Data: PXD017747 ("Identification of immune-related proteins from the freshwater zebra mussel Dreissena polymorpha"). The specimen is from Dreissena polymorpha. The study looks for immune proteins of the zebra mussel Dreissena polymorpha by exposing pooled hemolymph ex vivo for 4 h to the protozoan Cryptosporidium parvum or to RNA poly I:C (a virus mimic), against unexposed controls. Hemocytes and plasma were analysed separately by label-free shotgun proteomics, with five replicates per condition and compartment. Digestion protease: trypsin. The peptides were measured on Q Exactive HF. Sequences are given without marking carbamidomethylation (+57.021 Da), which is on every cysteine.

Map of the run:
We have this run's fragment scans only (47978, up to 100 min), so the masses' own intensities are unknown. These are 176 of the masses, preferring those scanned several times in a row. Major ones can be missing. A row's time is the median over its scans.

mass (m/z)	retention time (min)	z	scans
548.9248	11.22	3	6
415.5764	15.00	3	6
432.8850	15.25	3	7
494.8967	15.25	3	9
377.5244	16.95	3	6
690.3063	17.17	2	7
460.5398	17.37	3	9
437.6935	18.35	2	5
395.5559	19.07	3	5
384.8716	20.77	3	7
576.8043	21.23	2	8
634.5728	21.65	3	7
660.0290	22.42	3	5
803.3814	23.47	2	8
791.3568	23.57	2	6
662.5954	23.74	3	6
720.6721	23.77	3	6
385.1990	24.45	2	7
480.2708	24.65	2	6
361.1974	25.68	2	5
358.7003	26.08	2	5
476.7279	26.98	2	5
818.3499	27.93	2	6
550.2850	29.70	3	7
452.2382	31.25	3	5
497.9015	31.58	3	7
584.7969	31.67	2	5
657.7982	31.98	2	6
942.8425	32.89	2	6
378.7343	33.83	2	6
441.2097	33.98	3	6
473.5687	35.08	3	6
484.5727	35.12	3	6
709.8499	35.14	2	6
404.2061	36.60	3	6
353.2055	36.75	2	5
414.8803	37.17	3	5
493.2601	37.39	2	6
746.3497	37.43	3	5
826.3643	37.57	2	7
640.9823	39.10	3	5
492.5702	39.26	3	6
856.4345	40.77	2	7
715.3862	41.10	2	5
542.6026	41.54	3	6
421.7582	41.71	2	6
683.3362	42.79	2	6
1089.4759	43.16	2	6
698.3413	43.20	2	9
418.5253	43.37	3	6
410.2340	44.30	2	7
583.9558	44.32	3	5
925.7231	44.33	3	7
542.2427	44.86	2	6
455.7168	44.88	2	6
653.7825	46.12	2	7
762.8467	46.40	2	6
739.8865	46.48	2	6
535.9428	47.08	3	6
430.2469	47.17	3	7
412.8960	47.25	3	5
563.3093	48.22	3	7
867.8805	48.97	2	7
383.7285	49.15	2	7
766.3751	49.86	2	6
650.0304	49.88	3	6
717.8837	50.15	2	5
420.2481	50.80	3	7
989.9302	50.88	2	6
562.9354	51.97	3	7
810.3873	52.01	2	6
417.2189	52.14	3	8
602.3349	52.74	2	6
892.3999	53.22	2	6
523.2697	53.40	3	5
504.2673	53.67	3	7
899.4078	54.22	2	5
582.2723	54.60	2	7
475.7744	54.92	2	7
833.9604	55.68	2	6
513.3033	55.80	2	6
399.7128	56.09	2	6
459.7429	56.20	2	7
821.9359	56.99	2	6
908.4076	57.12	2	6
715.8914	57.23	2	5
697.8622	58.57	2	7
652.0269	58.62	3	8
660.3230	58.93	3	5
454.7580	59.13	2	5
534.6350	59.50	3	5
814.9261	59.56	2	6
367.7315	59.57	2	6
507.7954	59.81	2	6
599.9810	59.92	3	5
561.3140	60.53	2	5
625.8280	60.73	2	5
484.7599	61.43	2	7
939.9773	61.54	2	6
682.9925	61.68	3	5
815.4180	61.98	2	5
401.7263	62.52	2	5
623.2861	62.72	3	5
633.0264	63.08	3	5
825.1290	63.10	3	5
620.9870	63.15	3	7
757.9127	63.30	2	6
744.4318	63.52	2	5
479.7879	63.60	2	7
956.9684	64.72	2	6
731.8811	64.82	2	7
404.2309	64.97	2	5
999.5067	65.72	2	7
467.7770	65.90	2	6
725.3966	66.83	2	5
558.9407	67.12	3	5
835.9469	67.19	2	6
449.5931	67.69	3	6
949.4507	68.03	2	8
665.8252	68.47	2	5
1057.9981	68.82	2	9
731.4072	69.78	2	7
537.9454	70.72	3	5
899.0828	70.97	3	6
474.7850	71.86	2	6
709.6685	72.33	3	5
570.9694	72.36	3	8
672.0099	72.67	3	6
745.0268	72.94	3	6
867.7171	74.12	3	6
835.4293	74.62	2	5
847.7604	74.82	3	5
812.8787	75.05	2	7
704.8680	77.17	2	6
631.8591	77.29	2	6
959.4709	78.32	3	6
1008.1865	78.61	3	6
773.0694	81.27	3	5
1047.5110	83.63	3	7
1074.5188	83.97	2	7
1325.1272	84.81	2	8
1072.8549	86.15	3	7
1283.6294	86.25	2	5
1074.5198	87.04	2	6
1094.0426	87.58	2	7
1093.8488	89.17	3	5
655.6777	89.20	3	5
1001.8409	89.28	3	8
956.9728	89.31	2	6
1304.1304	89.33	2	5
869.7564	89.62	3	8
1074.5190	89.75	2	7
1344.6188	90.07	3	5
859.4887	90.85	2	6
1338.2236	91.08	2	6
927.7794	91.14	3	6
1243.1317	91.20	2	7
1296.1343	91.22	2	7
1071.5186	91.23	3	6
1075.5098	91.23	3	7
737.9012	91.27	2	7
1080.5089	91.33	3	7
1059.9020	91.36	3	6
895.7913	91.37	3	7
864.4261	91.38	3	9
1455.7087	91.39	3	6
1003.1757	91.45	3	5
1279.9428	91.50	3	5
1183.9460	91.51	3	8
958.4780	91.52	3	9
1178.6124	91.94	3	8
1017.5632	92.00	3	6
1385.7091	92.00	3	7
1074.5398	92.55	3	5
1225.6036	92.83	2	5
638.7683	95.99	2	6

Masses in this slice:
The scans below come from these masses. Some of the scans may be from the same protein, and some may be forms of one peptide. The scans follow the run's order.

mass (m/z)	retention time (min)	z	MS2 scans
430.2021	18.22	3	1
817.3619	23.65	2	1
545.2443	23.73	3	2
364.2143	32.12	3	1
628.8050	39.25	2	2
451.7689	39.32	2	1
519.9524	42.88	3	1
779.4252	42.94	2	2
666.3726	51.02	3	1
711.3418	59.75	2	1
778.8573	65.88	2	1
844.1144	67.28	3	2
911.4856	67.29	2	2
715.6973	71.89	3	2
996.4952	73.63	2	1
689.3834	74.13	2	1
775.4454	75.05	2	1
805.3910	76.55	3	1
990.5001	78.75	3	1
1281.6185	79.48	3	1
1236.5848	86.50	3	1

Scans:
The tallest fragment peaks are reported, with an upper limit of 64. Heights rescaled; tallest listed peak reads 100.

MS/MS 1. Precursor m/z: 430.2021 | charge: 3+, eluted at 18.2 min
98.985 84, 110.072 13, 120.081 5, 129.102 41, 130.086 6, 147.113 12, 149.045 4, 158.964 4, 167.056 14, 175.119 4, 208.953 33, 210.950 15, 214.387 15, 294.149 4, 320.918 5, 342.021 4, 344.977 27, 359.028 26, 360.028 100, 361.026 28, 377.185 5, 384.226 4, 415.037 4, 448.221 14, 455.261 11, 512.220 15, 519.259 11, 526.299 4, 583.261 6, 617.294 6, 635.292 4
Peptide: KFEETAAAM(+15.99)M(+15.99)K
ID confidence: probable
From: Uncharacterized protein (DPMN_184433, A0A9D4I7D7)
Fragment matches:
  120.08 imm(F)
  129.10 y1-H2O
  130.09 y1-NH3
  147.11 y1
  294.15 y2
  377.19 y3-CH4SO
  448.22 y4-CH4SO
  512.22 y4
  519.26 y5-CH4SO
  583.26 y5
  617.29 b5-H2O
  635.29 b5

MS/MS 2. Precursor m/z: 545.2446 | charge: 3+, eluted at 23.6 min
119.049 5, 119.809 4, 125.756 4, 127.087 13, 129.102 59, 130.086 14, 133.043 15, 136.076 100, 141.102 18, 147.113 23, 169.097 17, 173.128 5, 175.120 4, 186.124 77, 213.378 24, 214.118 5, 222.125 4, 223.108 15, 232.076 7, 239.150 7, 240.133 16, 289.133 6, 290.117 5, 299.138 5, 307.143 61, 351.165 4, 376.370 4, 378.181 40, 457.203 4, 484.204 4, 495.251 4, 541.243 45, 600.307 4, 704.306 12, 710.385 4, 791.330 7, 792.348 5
Peptide: NVQKEDESYYACK
ID confidence: confident
From: Uncharacterized protein (DPMN_031592, A0A9D4M2L8)
Fragment matches:
  129.10 y1-H2O
  130.09 y1-NH3
  133.04 imm(C(cam))
  136.08 imm(Y)
  147.11 y1
  186.12 a2
  214.12 b2
  232.08 internal AC
  289.13 y2-H2O
  290.12 y2-NH3
  307.14 y2
  378.18 y3
  541.24 y4
  704.31 y5

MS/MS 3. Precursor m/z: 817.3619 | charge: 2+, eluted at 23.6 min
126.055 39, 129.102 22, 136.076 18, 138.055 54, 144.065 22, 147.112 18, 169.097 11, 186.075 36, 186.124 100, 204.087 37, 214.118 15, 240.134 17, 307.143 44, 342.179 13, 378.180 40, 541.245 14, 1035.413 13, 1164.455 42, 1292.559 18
Same neutral mass as scan 2, in a different charge state and at about the same time. The peaks in common include scan 2's b2, y1, y2, y3 and y4.
Peptide: NVQKEDESYYACK
ID confidence: confident
From: Uncharacterized protein (DPMN_031592, A0A9D4M2L8)
Fragment matches:
  129.10 y1-H2O
  136.08 imm(Y)
  147.11 y1
  186.12 a2
  214.12 b2
  307.14 y2
  342.18 b3
  378.18 y3
  541.25 y4
  1035.41 y8
  1164.46 y9
  1292.56 y10

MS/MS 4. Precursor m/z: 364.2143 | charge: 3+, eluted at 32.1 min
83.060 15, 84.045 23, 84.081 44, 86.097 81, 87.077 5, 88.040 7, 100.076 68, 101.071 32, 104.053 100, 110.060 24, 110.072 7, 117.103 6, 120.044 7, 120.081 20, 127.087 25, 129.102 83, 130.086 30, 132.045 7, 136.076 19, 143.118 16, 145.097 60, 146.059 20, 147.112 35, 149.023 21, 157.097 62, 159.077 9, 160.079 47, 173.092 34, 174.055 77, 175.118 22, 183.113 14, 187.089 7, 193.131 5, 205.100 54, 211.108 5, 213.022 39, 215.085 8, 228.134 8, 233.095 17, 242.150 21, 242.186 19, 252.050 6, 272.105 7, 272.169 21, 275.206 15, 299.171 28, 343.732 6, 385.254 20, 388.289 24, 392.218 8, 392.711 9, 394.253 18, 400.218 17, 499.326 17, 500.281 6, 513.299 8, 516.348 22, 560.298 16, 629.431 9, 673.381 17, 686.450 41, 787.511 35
Peptide: ATMTGLQLKK
ID confidence: confident
From: Uncharacterized protein (DPMN_138165, A0A9D4G6M0)
Fragment matches:
  84.05 imm(Q-NH3)
  84.08 imm(K-NH3)
  86.10 imm(L/I)
  101.07 imm(Q)
  104.05 imm(M)
  129.10 y1-H2O
  130.09 y1-NH3
  145.10 a2
  147.11 y1
  173.09 b2
  275.21 y2
  299.17 internal GLQ
  343.73 y6^2
  385.25 y7-H2O^2
  388.29 y3
  394.25 y7^2
  400.22 internal TGLQ
  499.33 y4-NH3
  516.35 y4
  629.43 y5
  686.45 y6
  787.51 y7

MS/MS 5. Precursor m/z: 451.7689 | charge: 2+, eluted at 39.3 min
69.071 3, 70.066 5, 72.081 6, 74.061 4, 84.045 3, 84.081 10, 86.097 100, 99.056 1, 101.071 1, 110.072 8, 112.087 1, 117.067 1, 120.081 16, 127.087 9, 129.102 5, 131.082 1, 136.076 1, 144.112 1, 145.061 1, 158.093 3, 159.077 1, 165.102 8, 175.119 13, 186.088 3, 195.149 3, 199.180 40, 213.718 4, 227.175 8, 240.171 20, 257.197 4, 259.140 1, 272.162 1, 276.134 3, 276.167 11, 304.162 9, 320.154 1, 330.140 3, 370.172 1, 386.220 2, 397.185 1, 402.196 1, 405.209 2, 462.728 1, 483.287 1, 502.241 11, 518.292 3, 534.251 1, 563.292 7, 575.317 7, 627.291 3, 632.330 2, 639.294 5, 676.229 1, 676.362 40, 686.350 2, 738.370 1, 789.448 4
Peptide: IITGIETR
ID confidence: confident
From: Uncharacterized protein (DPMN_184433, A0A9D4I7D7)
Fragment matches:
  74.06 imm(T)
  84.05 imm(E-H2O)
  86.10 imm(L/I)
  112.09 imm(R-NH3)
  131.08 internal TG-CO
  158.09 y1-NH3
  159.08 internal TG
  175.12 y1
  199.18 a2
  227.18 b2
  259.14 y2-NH3
  272.16 internal ITG
  276.17 y2
  386.22 y7-H2O^2
  405.21 y3
  518.29 y4
  575.32 y5
  676.36 y6
  789.45 y7

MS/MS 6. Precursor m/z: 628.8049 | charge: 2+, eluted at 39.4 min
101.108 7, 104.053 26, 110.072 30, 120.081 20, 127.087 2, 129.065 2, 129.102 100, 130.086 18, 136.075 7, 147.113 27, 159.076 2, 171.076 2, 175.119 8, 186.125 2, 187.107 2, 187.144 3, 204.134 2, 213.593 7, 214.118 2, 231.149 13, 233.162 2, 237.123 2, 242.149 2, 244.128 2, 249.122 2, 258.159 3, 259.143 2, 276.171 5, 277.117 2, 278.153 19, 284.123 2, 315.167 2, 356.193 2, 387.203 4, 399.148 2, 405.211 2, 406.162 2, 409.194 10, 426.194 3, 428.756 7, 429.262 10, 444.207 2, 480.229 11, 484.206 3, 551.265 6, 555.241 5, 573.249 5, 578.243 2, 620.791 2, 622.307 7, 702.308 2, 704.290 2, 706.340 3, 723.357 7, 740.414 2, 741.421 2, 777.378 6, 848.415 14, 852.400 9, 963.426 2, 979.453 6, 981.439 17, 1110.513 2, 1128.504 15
Relative to scan 1, this peptide measures about 31.99 Da lighter. Recurring here: that scan's y1. Moved by the same mass: scan 1's y4 to 480.23, y5 to 551.27.
Peptide: KFEETAAAMMK
ID confidence: confident
From: Uncharacterized protein (DPMN_184433, A0A9D4I7D7)
Fragment matches:
  101.11 a1
  104.05 imm(M)
  120.08 imm(F)
  129.10 y1-H2O
  130.09 y1-NH3
  147.11 y1
  214.12 internal AAA
  244.13 internal TAA
  249.12 internal FE-CO
  258.16 b2-H2O
  259.14 b2-NH3
  276.17 b2
  277.12 internal FE
  278.15 y2
  315.17 internal TAAA
  387.20 b3-H2O
  405.21 b3
  406.16 internal FEE
  409.19 y3
  480.23 y4
  551.27 y5
  622.31 y6
  706.34 b6
  723.36 y7
  777.38 b7
  848.42 b8
  852.40 y8
  963.43 y9-H2O
  979.45 b9
  981.44 y9
  1128.50 y10

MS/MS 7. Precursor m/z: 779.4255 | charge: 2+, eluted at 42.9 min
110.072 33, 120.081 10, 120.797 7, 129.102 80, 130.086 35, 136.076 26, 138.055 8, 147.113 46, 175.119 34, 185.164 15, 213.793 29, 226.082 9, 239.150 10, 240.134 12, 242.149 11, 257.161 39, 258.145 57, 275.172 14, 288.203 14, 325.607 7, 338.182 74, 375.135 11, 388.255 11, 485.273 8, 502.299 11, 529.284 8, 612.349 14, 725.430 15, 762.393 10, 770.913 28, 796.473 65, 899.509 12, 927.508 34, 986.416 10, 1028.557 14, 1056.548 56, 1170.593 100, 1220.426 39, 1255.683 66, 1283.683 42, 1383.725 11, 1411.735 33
Peptide: VIRNELAMENLQK
ID confidence: confident
From: Uncharacterized protein (DPMN_138165, A0A9D4G6M0)
Fragment matches:
  129.10 y1-H2O
  130.09 y1-NH3
  147.11 y1
  185.16 a2
  242.15 internal LQ
  257.16 y2-H2O
  258.15 y2-NH3
  275.17 y2
  375.14 internal MEN
  388.26 y3
  485.27 y4-NH3
  502.30 y4
  612.35 b5
  725.43 b6
  770.91 parent-NH3^2
  796.47 b7
  899.51 a8
  927.51 b8
  1028.56 a9
  1056.55 b9
  1170.59 b10
  1255.68 a11
  1283.68 b11
  1411.74 b12

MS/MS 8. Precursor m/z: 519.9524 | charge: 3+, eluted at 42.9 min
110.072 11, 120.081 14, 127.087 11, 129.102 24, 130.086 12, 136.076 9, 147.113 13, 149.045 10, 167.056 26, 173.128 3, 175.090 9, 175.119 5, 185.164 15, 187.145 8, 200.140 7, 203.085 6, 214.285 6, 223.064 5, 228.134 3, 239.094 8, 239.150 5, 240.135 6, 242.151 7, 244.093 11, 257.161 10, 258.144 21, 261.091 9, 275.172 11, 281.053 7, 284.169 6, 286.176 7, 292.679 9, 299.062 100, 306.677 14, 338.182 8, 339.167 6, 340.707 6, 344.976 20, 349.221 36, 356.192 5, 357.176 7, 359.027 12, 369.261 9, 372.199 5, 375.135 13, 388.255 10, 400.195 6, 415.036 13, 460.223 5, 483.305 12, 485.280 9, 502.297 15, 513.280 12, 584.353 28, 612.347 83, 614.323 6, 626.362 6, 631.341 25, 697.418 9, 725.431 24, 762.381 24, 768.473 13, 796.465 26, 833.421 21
The same neutral mass as scan 7, in a different charge state and at about the same time. Shared peaks include scan 7's b5, b6, b7, y1, y2, y3 and y4.
Peptide: VIRNELAMENLQK
ID confidence: confident
From: Uncharacterized protein (DPMN_138165, A0A9D4G6M0)
Fragment matches:
  129.10 y1-H2O
  130.09 y1-NH3
  147.11 y1
  185.16 a2
  257.16 y2-H2O
  258.14 y2-NH3
  275.17 y2
  306.68 b5^2
  339.17 internal NEL-H2O
  356.19 internal NLQ
  357.18 internal NEL
  369.26 b3
  375.14 internal MEN
  388.26 y3
  400.20 internal RNE
  483.31 b4
  502.30 y4
  513.28 internal IRNE
  584.35 a5
  612.35 b5
  631.34 y5
  725.43 b6
  762.38 y6
  768.47 a7
  796.47 b7
  833.42 y7

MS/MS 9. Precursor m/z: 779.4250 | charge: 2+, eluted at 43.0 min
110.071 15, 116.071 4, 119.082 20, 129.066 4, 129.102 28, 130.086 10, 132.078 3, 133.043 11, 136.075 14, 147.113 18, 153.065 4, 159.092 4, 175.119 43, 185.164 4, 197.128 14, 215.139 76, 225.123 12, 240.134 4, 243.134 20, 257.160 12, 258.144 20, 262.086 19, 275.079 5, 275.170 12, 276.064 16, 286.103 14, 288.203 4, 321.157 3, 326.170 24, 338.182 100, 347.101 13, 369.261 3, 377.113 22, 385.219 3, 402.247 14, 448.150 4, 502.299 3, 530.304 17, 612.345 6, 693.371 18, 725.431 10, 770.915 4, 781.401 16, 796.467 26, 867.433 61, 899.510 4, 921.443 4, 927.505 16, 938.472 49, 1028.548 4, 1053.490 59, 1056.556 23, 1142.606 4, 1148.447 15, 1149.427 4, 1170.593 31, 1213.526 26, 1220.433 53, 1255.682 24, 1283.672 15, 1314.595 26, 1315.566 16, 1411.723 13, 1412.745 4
Same neutral mass as scan 8, at another charge and at about the same time. The peaks in common include scan 8's b3, b5, b6, b7, y1, y2 and y4.
Peptide: VIRNELAMENLQK
ID confidence: confident
From: Uncharacterized protein (DPMN_138165, A0A9D4G6M0)
Fragment matches:
  129.10 y1-H2O
  130.09 y1-NH3
  147.11 y1
  185.16 a2
  257.16 y2-H2O
  258.14 y2-NH3
  275.17 y2
  369.26 b3
  502.30 y4
  612.35 b5
  725.43 b6
  770.92 parent-NH3^2
  796.47 b7
  899.51 a8
  927.51 b8
  1028.55 a9
  1056.56 b9
  1170.59 b10
  1255.68 a11
  1283.67 b11
  1411.72 b12

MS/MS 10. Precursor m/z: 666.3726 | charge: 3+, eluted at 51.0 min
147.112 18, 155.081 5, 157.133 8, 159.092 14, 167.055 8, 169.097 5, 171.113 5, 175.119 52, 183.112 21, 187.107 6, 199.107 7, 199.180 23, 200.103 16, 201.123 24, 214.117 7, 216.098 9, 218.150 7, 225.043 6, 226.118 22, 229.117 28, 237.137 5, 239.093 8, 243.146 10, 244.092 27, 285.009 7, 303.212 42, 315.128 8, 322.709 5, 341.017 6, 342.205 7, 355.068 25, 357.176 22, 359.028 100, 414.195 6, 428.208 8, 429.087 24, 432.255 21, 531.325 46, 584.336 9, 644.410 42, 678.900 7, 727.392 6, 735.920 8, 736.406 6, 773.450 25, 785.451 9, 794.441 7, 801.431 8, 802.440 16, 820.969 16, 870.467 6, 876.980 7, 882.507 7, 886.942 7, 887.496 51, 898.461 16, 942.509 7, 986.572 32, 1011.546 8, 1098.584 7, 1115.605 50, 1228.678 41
Peptide: LDQAVNKLEVNELVEKR
ID confidence: confident
From: Uncharacterized protein (DPMN_184433, A0A9D4I7D7)
Fragment matches:
  171.11 internal AV
  175.12 y1
  200.10 internal QA
  201.12 a2
  214.12 internal VN
  216.10 internal DQ-CO
  229.12 b2
  243.15 internal NK
  244.09 internal DQ
  303.21 y2
  315.13 internal DQA
  322.71 y5^2
  342.21 internal LEV
  357.18 b3
  414.20 internal DQAV
  428.21 b4
  432.26 y3
  531.33 y4
  644.41 y5
  678.90 y11^2
  727.39 y12-NH3^2
  735.92 y12^2
  773.45 y6
  785.45 y13^2
  820.97 y14^2
  870.47 y7-NH3
  882.51 b8
  887.50 y7
  942.51 y16^2
  986.57 y8
  1011.55 b9
  1098.58 y9-NH3
  1115.61 y9
  1228.68 y10

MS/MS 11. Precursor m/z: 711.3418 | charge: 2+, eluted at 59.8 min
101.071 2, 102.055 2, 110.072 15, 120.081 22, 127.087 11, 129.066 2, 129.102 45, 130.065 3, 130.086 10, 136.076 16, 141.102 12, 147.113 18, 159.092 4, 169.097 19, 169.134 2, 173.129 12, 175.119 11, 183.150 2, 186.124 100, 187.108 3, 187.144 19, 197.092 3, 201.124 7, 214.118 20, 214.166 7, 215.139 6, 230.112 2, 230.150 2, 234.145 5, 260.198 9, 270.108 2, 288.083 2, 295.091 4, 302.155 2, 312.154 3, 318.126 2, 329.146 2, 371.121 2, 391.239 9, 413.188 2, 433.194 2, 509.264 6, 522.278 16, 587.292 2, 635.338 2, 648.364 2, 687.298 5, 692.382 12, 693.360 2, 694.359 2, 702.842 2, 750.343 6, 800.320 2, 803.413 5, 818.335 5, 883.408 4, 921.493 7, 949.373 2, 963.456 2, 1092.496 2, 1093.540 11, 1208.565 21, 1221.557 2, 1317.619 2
Peptide: NVDGDTQGIMMIK
ID confidence: confident
From: Uncharacterized protein (DPMN_031592, A0A9D4M2L8)
Fragment matches:
  101.07 imm(Q)
  129.10 y1-H2O
  130.09 y1-NH3
  147.11 y1
  186.12 a2
  197.09 b2-NH3
  214.12 b2
  230.11 internal TQ
  260.20 y2
  288.08 internal DGD
  302.16 internal GIM
  329.15 b3
  391.24 y3
  433.19 internal GIMM
  522.28 y4
  692.38 y6
  803.41 y7-NH3
  921.49 y8
  1093.54 y10
  1208.57 y11

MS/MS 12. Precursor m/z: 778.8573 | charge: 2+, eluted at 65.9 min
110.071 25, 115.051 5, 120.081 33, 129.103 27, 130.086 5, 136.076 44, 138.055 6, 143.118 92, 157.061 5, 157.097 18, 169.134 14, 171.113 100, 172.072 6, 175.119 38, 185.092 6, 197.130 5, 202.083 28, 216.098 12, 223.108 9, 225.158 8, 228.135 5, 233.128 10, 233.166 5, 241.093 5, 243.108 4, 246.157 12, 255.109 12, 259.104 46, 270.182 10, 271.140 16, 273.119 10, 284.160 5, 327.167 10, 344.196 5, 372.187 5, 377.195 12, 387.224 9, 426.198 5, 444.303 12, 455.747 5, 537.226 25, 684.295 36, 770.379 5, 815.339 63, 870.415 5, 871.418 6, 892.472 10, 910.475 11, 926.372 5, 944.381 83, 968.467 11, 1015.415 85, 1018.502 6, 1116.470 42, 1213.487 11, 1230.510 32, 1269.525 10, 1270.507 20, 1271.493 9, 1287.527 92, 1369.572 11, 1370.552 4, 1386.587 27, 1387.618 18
Peptide: AVVGNTAEMFCMAR
ID confidence: confident
From: Uncharacterized protein (DPMN_031592, A0A9D4M2L8)
Fragment matches:
  120.08 imm(F)
  129.10 internal VG-CO
  143.12 a2
  157.10 internal VG
  171.11 b2
  172.07 internal GN
  175.12 y1
  216.10 internal NT
  246.16 y2
  255.11 internal GNT-H2O
  270.18 b3
  271.14 internal VGN
  273.12 internal GNT
  372.19 internal VGNT
  377.20 y3
  537.23 y4
  684.30 y5
  815.34 y6
  926.37 y7-H2O
  944.38 y7
  1015.42 y8
  1116.47 y9
  1213.49 y10-NH3
  1230.51 y10
  1269.53 y11-H2O
  1270.51 y11-NH3
  1287.53 y11
  1369.57 y12-NH3
  1386.59 y12

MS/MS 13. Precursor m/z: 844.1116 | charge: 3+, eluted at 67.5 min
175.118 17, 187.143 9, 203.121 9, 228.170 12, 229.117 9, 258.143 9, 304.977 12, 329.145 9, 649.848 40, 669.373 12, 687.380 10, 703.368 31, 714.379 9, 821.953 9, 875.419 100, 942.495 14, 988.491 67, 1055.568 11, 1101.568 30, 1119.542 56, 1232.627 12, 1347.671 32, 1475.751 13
Peptide: SAVKVNDVEIKDIMIGDEASQLR
ID confidence: confident
From: Actin-related protein 2 (DPMN_071390, A0A9D3Z2V3)
Fragment matches:
  175.12 y1
  228.17 internal VK
  229.12 internal VE
  258.14 b3
  329.15 internal VND
  649.85 b12^2
  703.37 y6
  714.38 b7
  875.42 y8
  942.50 b9
  988.49 y9
  1055.57 b10
  1119.54 y10
  1232.63 y11
  1347.67 y12
  1475.75 y13

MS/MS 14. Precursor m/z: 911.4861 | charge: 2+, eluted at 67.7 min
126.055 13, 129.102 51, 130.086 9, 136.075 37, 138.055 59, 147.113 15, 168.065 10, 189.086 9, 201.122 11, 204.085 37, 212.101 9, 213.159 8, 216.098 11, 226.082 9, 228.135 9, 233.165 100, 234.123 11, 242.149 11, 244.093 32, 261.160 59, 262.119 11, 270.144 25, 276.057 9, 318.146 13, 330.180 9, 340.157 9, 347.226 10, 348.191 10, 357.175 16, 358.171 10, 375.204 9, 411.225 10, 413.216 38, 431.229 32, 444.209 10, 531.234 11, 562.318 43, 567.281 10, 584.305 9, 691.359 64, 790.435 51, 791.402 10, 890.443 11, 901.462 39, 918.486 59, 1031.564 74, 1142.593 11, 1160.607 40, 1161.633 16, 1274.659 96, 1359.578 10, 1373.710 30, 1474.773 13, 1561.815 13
Peptide: LFSTVNEIQVENTSLK
ID confidence: confident
From: Uncharacterized protein (DPMN_184433, A0A9D4I7D7)
Fragment matches:
  129.10 y1-H2O
  130.09 y1-NH3
  147.11 y1
  189.09 internal ST
  201.12 internal TV
  216.10 internal NT
  226.08 internal NE-H2O
  228.14 internal QV
  233.17 a2
  242.15 internal IQ
  244.09 internal NE
  261.16 b2
  330.18 b3-H2O
  347.23 y3
  348.19 b3
  357.18 internal NEI
  431.23 b4-H2O
  444.21 internal TVNE
  562.32 y5
  691.36 y6
  790.44 y7
  791.40 b7
  901.46 y8-NH3
  918.49 y8
  1031.56 y9
  1142.59 y10-H2O
  1160.61 y10
  1274.66 y11
  1373.71 y12
  1474.77 y13
  1561.82 y14

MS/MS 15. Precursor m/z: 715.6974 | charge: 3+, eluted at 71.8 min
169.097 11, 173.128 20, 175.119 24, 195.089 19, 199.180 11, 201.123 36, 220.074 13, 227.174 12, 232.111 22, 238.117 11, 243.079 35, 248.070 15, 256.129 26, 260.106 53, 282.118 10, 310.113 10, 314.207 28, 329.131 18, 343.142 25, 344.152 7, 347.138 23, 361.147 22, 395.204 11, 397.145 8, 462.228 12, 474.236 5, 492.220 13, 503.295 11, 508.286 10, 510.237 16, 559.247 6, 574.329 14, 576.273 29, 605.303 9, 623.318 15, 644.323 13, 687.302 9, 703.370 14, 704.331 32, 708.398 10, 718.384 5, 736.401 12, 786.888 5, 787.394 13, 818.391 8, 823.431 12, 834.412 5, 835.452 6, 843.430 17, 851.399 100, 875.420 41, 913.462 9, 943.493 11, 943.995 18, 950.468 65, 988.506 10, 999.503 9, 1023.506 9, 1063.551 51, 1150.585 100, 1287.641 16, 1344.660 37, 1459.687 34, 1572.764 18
Relative to scan 13, this peptide measures about 385.24 Da lighter. The peaks in common include that scan's y1, y6, y8 and y9.
Peptide: VNDVEIKDIMIGDEASQLR
ID confidence: probable
From: Actin-related protein 2 (DPMN_071390, A0A9D3Z2V3)
Fragment matches:
  175.12 y1
  503.30 y4
  574.33 y5
  703.37 y6
  818.39 y7
  875.42 y8
  913.46 b8
  988.51 y9
  1023.51 y18^2

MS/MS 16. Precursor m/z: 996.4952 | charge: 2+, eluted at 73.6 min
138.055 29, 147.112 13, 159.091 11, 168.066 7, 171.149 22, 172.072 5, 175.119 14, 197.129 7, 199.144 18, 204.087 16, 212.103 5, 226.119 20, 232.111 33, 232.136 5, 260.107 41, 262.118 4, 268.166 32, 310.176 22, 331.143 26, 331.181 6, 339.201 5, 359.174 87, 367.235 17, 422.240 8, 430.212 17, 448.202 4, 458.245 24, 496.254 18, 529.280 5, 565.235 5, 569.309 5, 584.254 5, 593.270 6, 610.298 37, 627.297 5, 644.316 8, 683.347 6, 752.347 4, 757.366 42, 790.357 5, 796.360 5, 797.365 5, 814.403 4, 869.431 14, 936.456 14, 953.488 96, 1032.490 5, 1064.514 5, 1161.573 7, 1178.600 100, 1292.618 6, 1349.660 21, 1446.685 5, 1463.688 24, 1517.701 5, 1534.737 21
Peptide: VVCVANGNPQPVFNWYK
ID confidence: confident
From: Uncharacterized protein (DPMN_031592, A0A9D4M2L8)
Fragment matches:
  147.11 y1
  159.09 imm(W)
  171.15 a2
  172.07 internal NG
  197.13 internal PV
  199.14 b2
  212.10 internal NP
  226.12 internal PQ
  232.11 internal VC-CO
  260.11 internal VC
  262.12 internal FN
  310.18 y2
  331.14 internal CVA
  331.18 a3
  359.17 b3
  422.24 internal PQPV
  430.21 internal VCVA
  458.25 b4
  496.25 y3
  529.28 b5
  569.31 internal PQPVF
  593.27 y4-NH3
  610.30 y4
  644.32 internal PVFNW
  683.35 internal PQPVFN
  757.37 y5
  797.37 b8-NH3
  936.46 y7-NH3
  953.49 y7
  1064.51 y8-NH3
  1161.57 y9-NH3
  1178.60 y9
  1349.66 y11
  1446.69 y12-NH3
  1463.69 y12
  1517.70 y13-NH3
  1534.74 y13

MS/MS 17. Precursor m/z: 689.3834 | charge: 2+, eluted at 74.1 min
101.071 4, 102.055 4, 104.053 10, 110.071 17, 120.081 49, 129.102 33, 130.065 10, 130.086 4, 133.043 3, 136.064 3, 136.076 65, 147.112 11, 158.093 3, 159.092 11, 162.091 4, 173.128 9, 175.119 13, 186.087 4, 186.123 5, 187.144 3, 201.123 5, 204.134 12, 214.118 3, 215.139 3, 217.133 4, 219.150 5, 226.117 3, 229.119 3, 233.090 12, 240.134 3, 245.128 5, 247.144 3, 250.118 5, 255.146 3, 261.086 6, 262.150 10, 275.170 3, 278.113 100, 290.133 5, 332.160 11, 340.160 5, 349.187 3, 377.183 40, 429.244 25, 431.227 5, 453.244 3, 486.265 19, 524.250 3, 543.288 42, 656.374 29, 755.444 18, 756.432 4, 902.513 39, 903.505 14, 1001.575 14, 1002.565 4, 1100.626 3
Peptide: YNVVFVLGGPGAGK
ID confidence: confident
From: UMP-CMP kinase (DPMN_073872, A0A9D4BMS1)
Fragment matches:
  120.08 imm(F)
  129.10 y1-H2O
  130.09 y1-NH3
  136.08 imm(Y)
  147.11 y1
  186.09 internal GAG
  186.12 y2-H2O
  204.13 y2
  214.12 internal NV
  219.15 internal VF-CO
  226.12 internal PGA
  247.14 internal VF
  250.12 a2
  261.09 b2-NH3
  275.17 y3
  278.11 b2
  349.19 a3
  377.18 b3
  429.24 y5
  486.27 y6
  543.29 y7
  656.37 y8
  755.44 y9
  902.51 y10
  1001.58 y11

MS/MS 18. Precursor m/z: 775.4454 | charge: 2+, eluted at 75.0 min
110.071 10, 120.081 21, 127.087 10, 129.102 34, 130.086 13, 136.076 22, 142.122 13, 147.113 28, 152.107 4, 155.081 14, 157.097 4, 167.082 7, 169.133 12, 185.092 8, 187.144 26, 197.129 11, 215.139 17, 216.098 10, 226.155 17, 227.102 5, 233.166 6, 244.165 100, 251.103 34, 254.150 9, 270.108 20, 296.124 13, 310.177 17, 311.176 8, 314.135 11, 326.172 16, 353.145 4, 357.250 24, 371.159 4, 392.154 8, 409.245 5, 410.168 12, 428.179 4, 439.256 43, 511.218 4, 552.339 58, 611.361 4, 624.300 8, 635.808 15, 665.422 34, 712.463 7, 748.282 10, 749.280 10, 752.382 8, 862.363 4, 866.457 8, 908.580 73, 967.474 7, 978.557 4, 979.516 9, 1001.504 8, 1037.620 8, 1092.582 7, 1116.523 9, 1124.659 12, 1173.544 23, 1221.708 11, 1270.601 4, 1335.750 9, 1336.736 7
Peptide: LTGGPSEPVELIIPK
ID confidence: confident
From: Uncharacterized protein (DPMN_031592, A0A9D4M2L8)
Fragment matches:
  129.10 y1-H2O
  130.09 y1-NH3
  147.11 y1
  187.14 a2
  197.13 b2-H2O
  215.14 b2
  216.10 internal TGG
  226.16 y2-H2O
  244.17 y2
  254.15 b3-H2O
  296.12 internal PSE-H2O
  314.14 internal PSE
  326.17 internal EPV
  357.25 y3
  371.16 internal GPSE
  439.26 internal PVEL
  552.34 internal PVELI
  611.36 y11^2
  624.30 b7-H2O
  665.42 internal PVELII
  712.46 y6
  908.58 y8
  967.47 b10
  1037.62 y9
  1124.66 y10
  1221.71 y11
  1335.75 y13

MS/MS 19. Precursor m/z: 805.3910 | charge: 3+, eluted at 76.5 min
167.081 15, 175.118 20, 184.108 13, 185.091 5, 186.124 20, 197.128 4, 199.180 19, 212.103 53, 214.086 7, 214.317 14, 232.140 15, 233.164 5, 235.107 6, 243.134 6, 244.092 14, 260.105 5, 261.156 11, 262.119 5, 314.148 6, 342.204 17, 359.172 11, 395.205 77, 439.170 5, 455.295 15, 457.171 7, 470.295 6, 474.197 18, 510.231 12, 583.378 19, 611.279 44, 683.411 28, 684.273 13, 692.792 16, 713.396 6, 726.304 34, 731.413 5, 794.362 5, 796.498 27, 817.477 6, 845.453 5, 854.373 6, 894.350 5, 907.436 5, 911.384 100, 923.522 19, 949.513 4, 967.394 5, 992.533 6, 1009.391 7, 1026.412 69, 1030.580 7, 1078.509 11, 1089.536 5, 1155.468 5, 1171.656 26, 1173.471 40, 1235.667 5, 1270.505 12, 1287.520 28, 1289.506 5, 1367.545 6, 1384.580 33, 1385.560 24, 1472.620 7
Peptide: NVKLEVLFSPNFDGQDTDYGR
ID confidence: confident
From: Uncharacterized protein (DPMN_031592, A0A9D4M2L8)
Fragment matches:
  167.08 internal SP-H2O
  175.12 y1
  184.11 internal PN-CO
  185.09 internal SP
  186.12 a2
  212.10 internal PN
  232.14 y2
  235.11 internal FS
  243.13 internal LE
  244.09 internal QD
  262.12 internal NF
  342.20 b6^2
  359.17 internal PNF
  395.21 y3
  455.30 b4
  470.30 internal VKLE
  474.20 internal PNFD
  510.23 y4
  611.28 y5
  683.41 b6
  684.27 y12-NH3^2
  692.79 y12^2
  726.30 y6
  796.50 b7
  854.37 y7
  894.35 y8-NH3
  911.38 y8
  1009.39 y9-NH3
  1026.41 y9
  1030.58 b9
  1155.47 y10-H2O
  1173.47 y10
  1270.51 y11-NH3
  1287.52 y11
  1367.55 y12-NH3
  1384.58 y12

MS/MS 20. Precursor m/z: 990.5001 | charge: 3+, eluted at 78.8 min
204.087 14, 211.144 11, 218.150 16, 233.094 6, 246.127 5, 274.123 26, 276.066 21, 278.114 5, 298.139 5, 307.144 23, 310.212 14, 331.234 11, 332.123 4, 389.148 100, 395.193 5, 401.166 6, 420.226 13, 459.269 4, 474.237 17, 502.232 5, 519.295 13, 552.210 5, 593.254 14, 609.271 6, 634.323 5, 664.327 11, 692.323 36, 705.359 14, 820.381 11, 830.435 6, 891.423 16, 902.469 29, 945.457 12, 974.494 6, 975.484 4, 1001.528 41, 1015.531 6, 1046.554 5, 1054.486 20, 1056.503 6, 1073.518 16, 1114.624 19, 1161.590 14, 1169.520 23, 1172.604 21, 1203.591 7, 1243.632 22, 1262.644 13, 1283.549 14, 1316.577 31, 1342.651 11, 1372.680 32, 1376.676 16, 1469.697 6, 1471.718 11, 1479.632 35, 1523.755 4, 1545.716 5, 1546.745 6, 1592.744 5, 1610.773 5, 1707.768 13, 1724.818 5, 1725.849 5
Peptide: KYDADVPLVLMNSFNTDEDTEKILAK
ID confidence: confident
From: UTP--glucose-1-phosphate uridylyltransferase (DPMN_088447, A0A9D4QXW2)
Fragment matches:
  218.15 y2
  310.21 internal VPL
  331.23 y3
  395.19 b7^2
  401.17 internal DADV
  459.27 y8^2
  593.25 b5
  664.33 a6
  692.32 b6
  902.47 b8
  1001.53 b9
  1046.55 y9
  1114.62 b10
  1161.59 y10
  1262.64 y11
  1342.65 b12-NH3
  1376.68 y12
  1523.76 y13
  1610.77 y14
  1724.82 y15

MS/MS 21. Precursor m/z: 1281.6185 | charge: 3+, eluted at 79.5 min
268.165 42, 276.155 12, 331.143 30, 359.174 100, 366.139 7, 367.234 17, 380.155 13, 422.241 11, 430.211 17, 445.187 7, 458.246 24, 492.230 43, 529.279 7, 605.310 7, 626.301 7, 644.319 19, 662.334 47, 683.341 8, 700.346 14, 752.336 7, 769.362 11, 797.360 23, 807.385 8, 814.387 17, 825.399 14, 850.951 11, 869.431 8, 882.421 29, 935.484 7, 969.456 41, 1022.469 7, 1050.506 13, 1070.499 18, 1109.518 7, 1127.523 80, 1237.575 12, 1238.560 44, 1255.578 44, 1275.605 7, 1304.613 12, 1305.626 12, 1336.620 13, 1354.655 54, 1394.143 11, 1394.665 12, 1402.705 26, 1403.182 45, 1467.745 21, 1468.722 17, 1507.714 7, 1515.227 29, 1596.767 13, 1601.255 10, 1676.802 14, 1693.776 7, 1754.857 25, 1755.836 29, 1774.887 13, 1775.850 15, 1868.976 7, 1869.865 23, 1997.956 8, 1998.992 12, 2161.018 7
Against scan 16, the neutral mass is about 1850.86 Da heavier. Shared peaks include that scan's b3, b4 and b5. Shifted by that mass: that scan's y1 to 1997.96 (y19 here), y2 to 2161.02 (y20 here).
Peptide: VVCVANGNPQPVFNWYKDGTEIVQGTSGYGLSEEK
ID confidence: confident
From: Uncharacterized protein (DPMN_031592, A0A9D4M2L8)
Fragment matches:
  276.16 y2
  331.14 internal CVA
  359.17 b3
  422.24 internal PQPV
  430.21 internal VCVA
  445.19 internal CVAN
  458.25 b4
  492.23 y4
  529.28 b5
  605.31 y5
  626.30 b6-NH3
  644.32 y6-H2O
  662.33 y6
  700.35 b7
  797.36 b8-NH3
  807.39 y7-H2O
  814.39 b8
  825.40 y7
  882.42 y8
  969.46 y9
  1022.47 b10-NH3
  1070.50 y10
  1109.52 y11-H2O
  1127.52 y11
  1237.58 y12-H2O
  1238.56 y12-NH3
  1255.58 y12
  1275.61 parent-H2O^3
  1304.61 y23^2
  1336.62 y13-H2O
  1354.66 y13
  1394.14 y25-NH3^2
  1467.75 y14
  1515.23 y27^2
  1596.77 y15
  1754.86 y17
  1775.85 b33-NH3^2
  1869.87 y18
  1997.96 y19
  2161.02 y20

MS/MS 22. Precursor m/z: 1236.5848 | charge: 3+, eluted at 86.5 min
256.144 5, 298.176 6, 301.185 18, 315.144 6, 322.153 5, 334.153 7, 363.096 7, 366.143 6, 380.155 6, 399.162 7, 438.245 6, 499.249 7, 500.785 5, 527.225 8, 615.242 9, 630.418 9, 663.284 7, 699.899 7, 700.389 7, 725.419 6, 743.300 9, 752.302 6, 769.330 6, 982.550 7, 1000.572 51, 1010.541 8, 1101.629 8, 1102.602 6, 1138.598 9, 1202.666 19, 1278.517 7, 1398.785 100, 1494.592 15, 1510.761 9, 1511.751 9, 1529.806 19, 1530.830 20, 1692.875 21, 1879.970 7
Peptide: TDPDWQNQMSYQWFWYMPVTTPTGDKIIEK with an M+2 precursor
ID confidence: probable
From: Ig-like domain-containing protein (DPMN_071256, A0A9D3Z289)
Fragment matches:
  298.18 internal PVT
  315.14 internal WQ
  334.15 internal WF
  499.25 internal PTGDK
  500.79 y9^2
  527.23 internal PDWQ
  615.24 b5
  630.42 y5
  699.90 y13^2
  743.30 b6
  769.33 internal PDWQNQ
  982.55 y9-H2O
  1000.57 y9
  1101.63 y10
  1202.67 y11
  1398.79 y13
  1494.59 b12
  1529.81 y14
  1692.88 y15

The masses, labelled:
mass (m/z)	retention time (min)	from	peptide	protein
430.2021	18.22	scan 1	KFEETAAAM(+15.99)M(+15.99)K	Uncharacterized protein (A0A9D4I7D7)
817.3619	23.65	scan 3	NVQKEDESYYACK	Uncharacterized protein (A0A9D4M2L8)
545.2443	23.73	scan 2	NVQKEDESYYACK	Uncharacterized protein (A0A9D4M2L8)
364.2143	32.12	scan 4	ATMTGLQLKK	Uncharacterized protein (A0A9D4G6M0)
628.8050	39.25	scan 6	KFEETAAAMMK	Uncharacterized protein (A0A9D4I7D7)
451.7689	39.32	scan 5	IITGIETR	Uncharacterized protein (A0A9D4I7D7)
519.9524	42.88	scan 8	VIRNELAMENLQK	Uncharacterized protein (A0A9D4G6M0)
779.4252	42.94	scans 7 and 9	VIRNELAMENLQK	Uncharacterized protein (A0A9D4G6M0)
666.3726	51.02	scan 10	LDQAVNKLEVNELVEKR	Uncharacterized protein (A0A9D4I7D7)
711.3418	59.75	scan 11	NVDGDTQGIMMIK	Uncharacterized protein (A0A9D4M2L8)
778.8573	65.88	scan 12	AVVGNTAEMFCMAR	Uncharacterized protein (A0A9D4M2L8)
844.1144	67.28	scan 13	SAVKVNDVEIKDIMIGDEASQLR	Actin-related protein 2 (A0A9D3Z2V3)
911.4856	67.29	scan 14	LFSTVNEIQVENTSLK	Uncharacterized protein (A0A9D4I7D7)
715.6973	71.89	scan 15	VNDVEIKDIMIGDEASQLR	Actin-related protein 2 (A0A9D3Z2V3)
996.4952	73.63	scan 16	VVCVANGNPQPVFNWYK	Uncharacterized protein (A0A9D4M2L8)
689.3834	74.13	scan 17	YNVVFVLGGPGAGK	UMP-CMP kinase (A0A9D4BMS1)
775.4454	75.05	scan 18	LTGGPSEPVELIIPK	Uncharacterized protein (A0A9D4M2L8)
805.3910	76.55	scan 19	NVKLEVLFSPNFDGQDTDYGR	Uncharacterized protein (A0A9D4M2L8)
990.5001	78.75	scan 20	KYDADVPLVLMNSFNTDEDTEKILAK	UTP--glucose-1-phosphate uridylyltransferase (A0A9D4QXW2)
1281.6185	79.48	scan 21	VVCVANGNPQPVFNWYKDGTEIVQGTSGYGLSEEK	Uncharacterized protein (A0A9D4M2L8)
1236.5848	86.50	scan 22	TDPDWQNQMSYQWFWYMPVTTPTGDKIIEK with an M+2 precursor	Ig-like domain-containing protein (A0A9D3Z289)

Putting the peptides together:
- Scans 1, 5, 6, 10 and 14: 4 peptides of Uncharacterized protein (DPMN_184433, A0A9D4I7D7). These scans cover residues 105-120, 159-169, 206-222 and 710-717 of its 1018 residues.
- Scans 2, 3, 11, 12, 16, 18, 19 and 21: 7 peptides of Uncharacterized protein (DPMN_031592, A0A9D4M2L8). These scans cover residues 205-218, 251-276, 404-424, 440-474 and 564-578 of its 913 residues.
- Scans 4, 7, 8 and 9: 2 peptides of Uncharacterized protein (DPMN_138165, A0A9D4G6M0). These scans cover residues 39-51 and 79-88 of its 97 residues.
- Scans 13 and 15: 2 peptides of Actin-related protein 2 (DPMN_071390, A0A9D3Z2V3). These scans cover residues 43-65 of its 394 residues.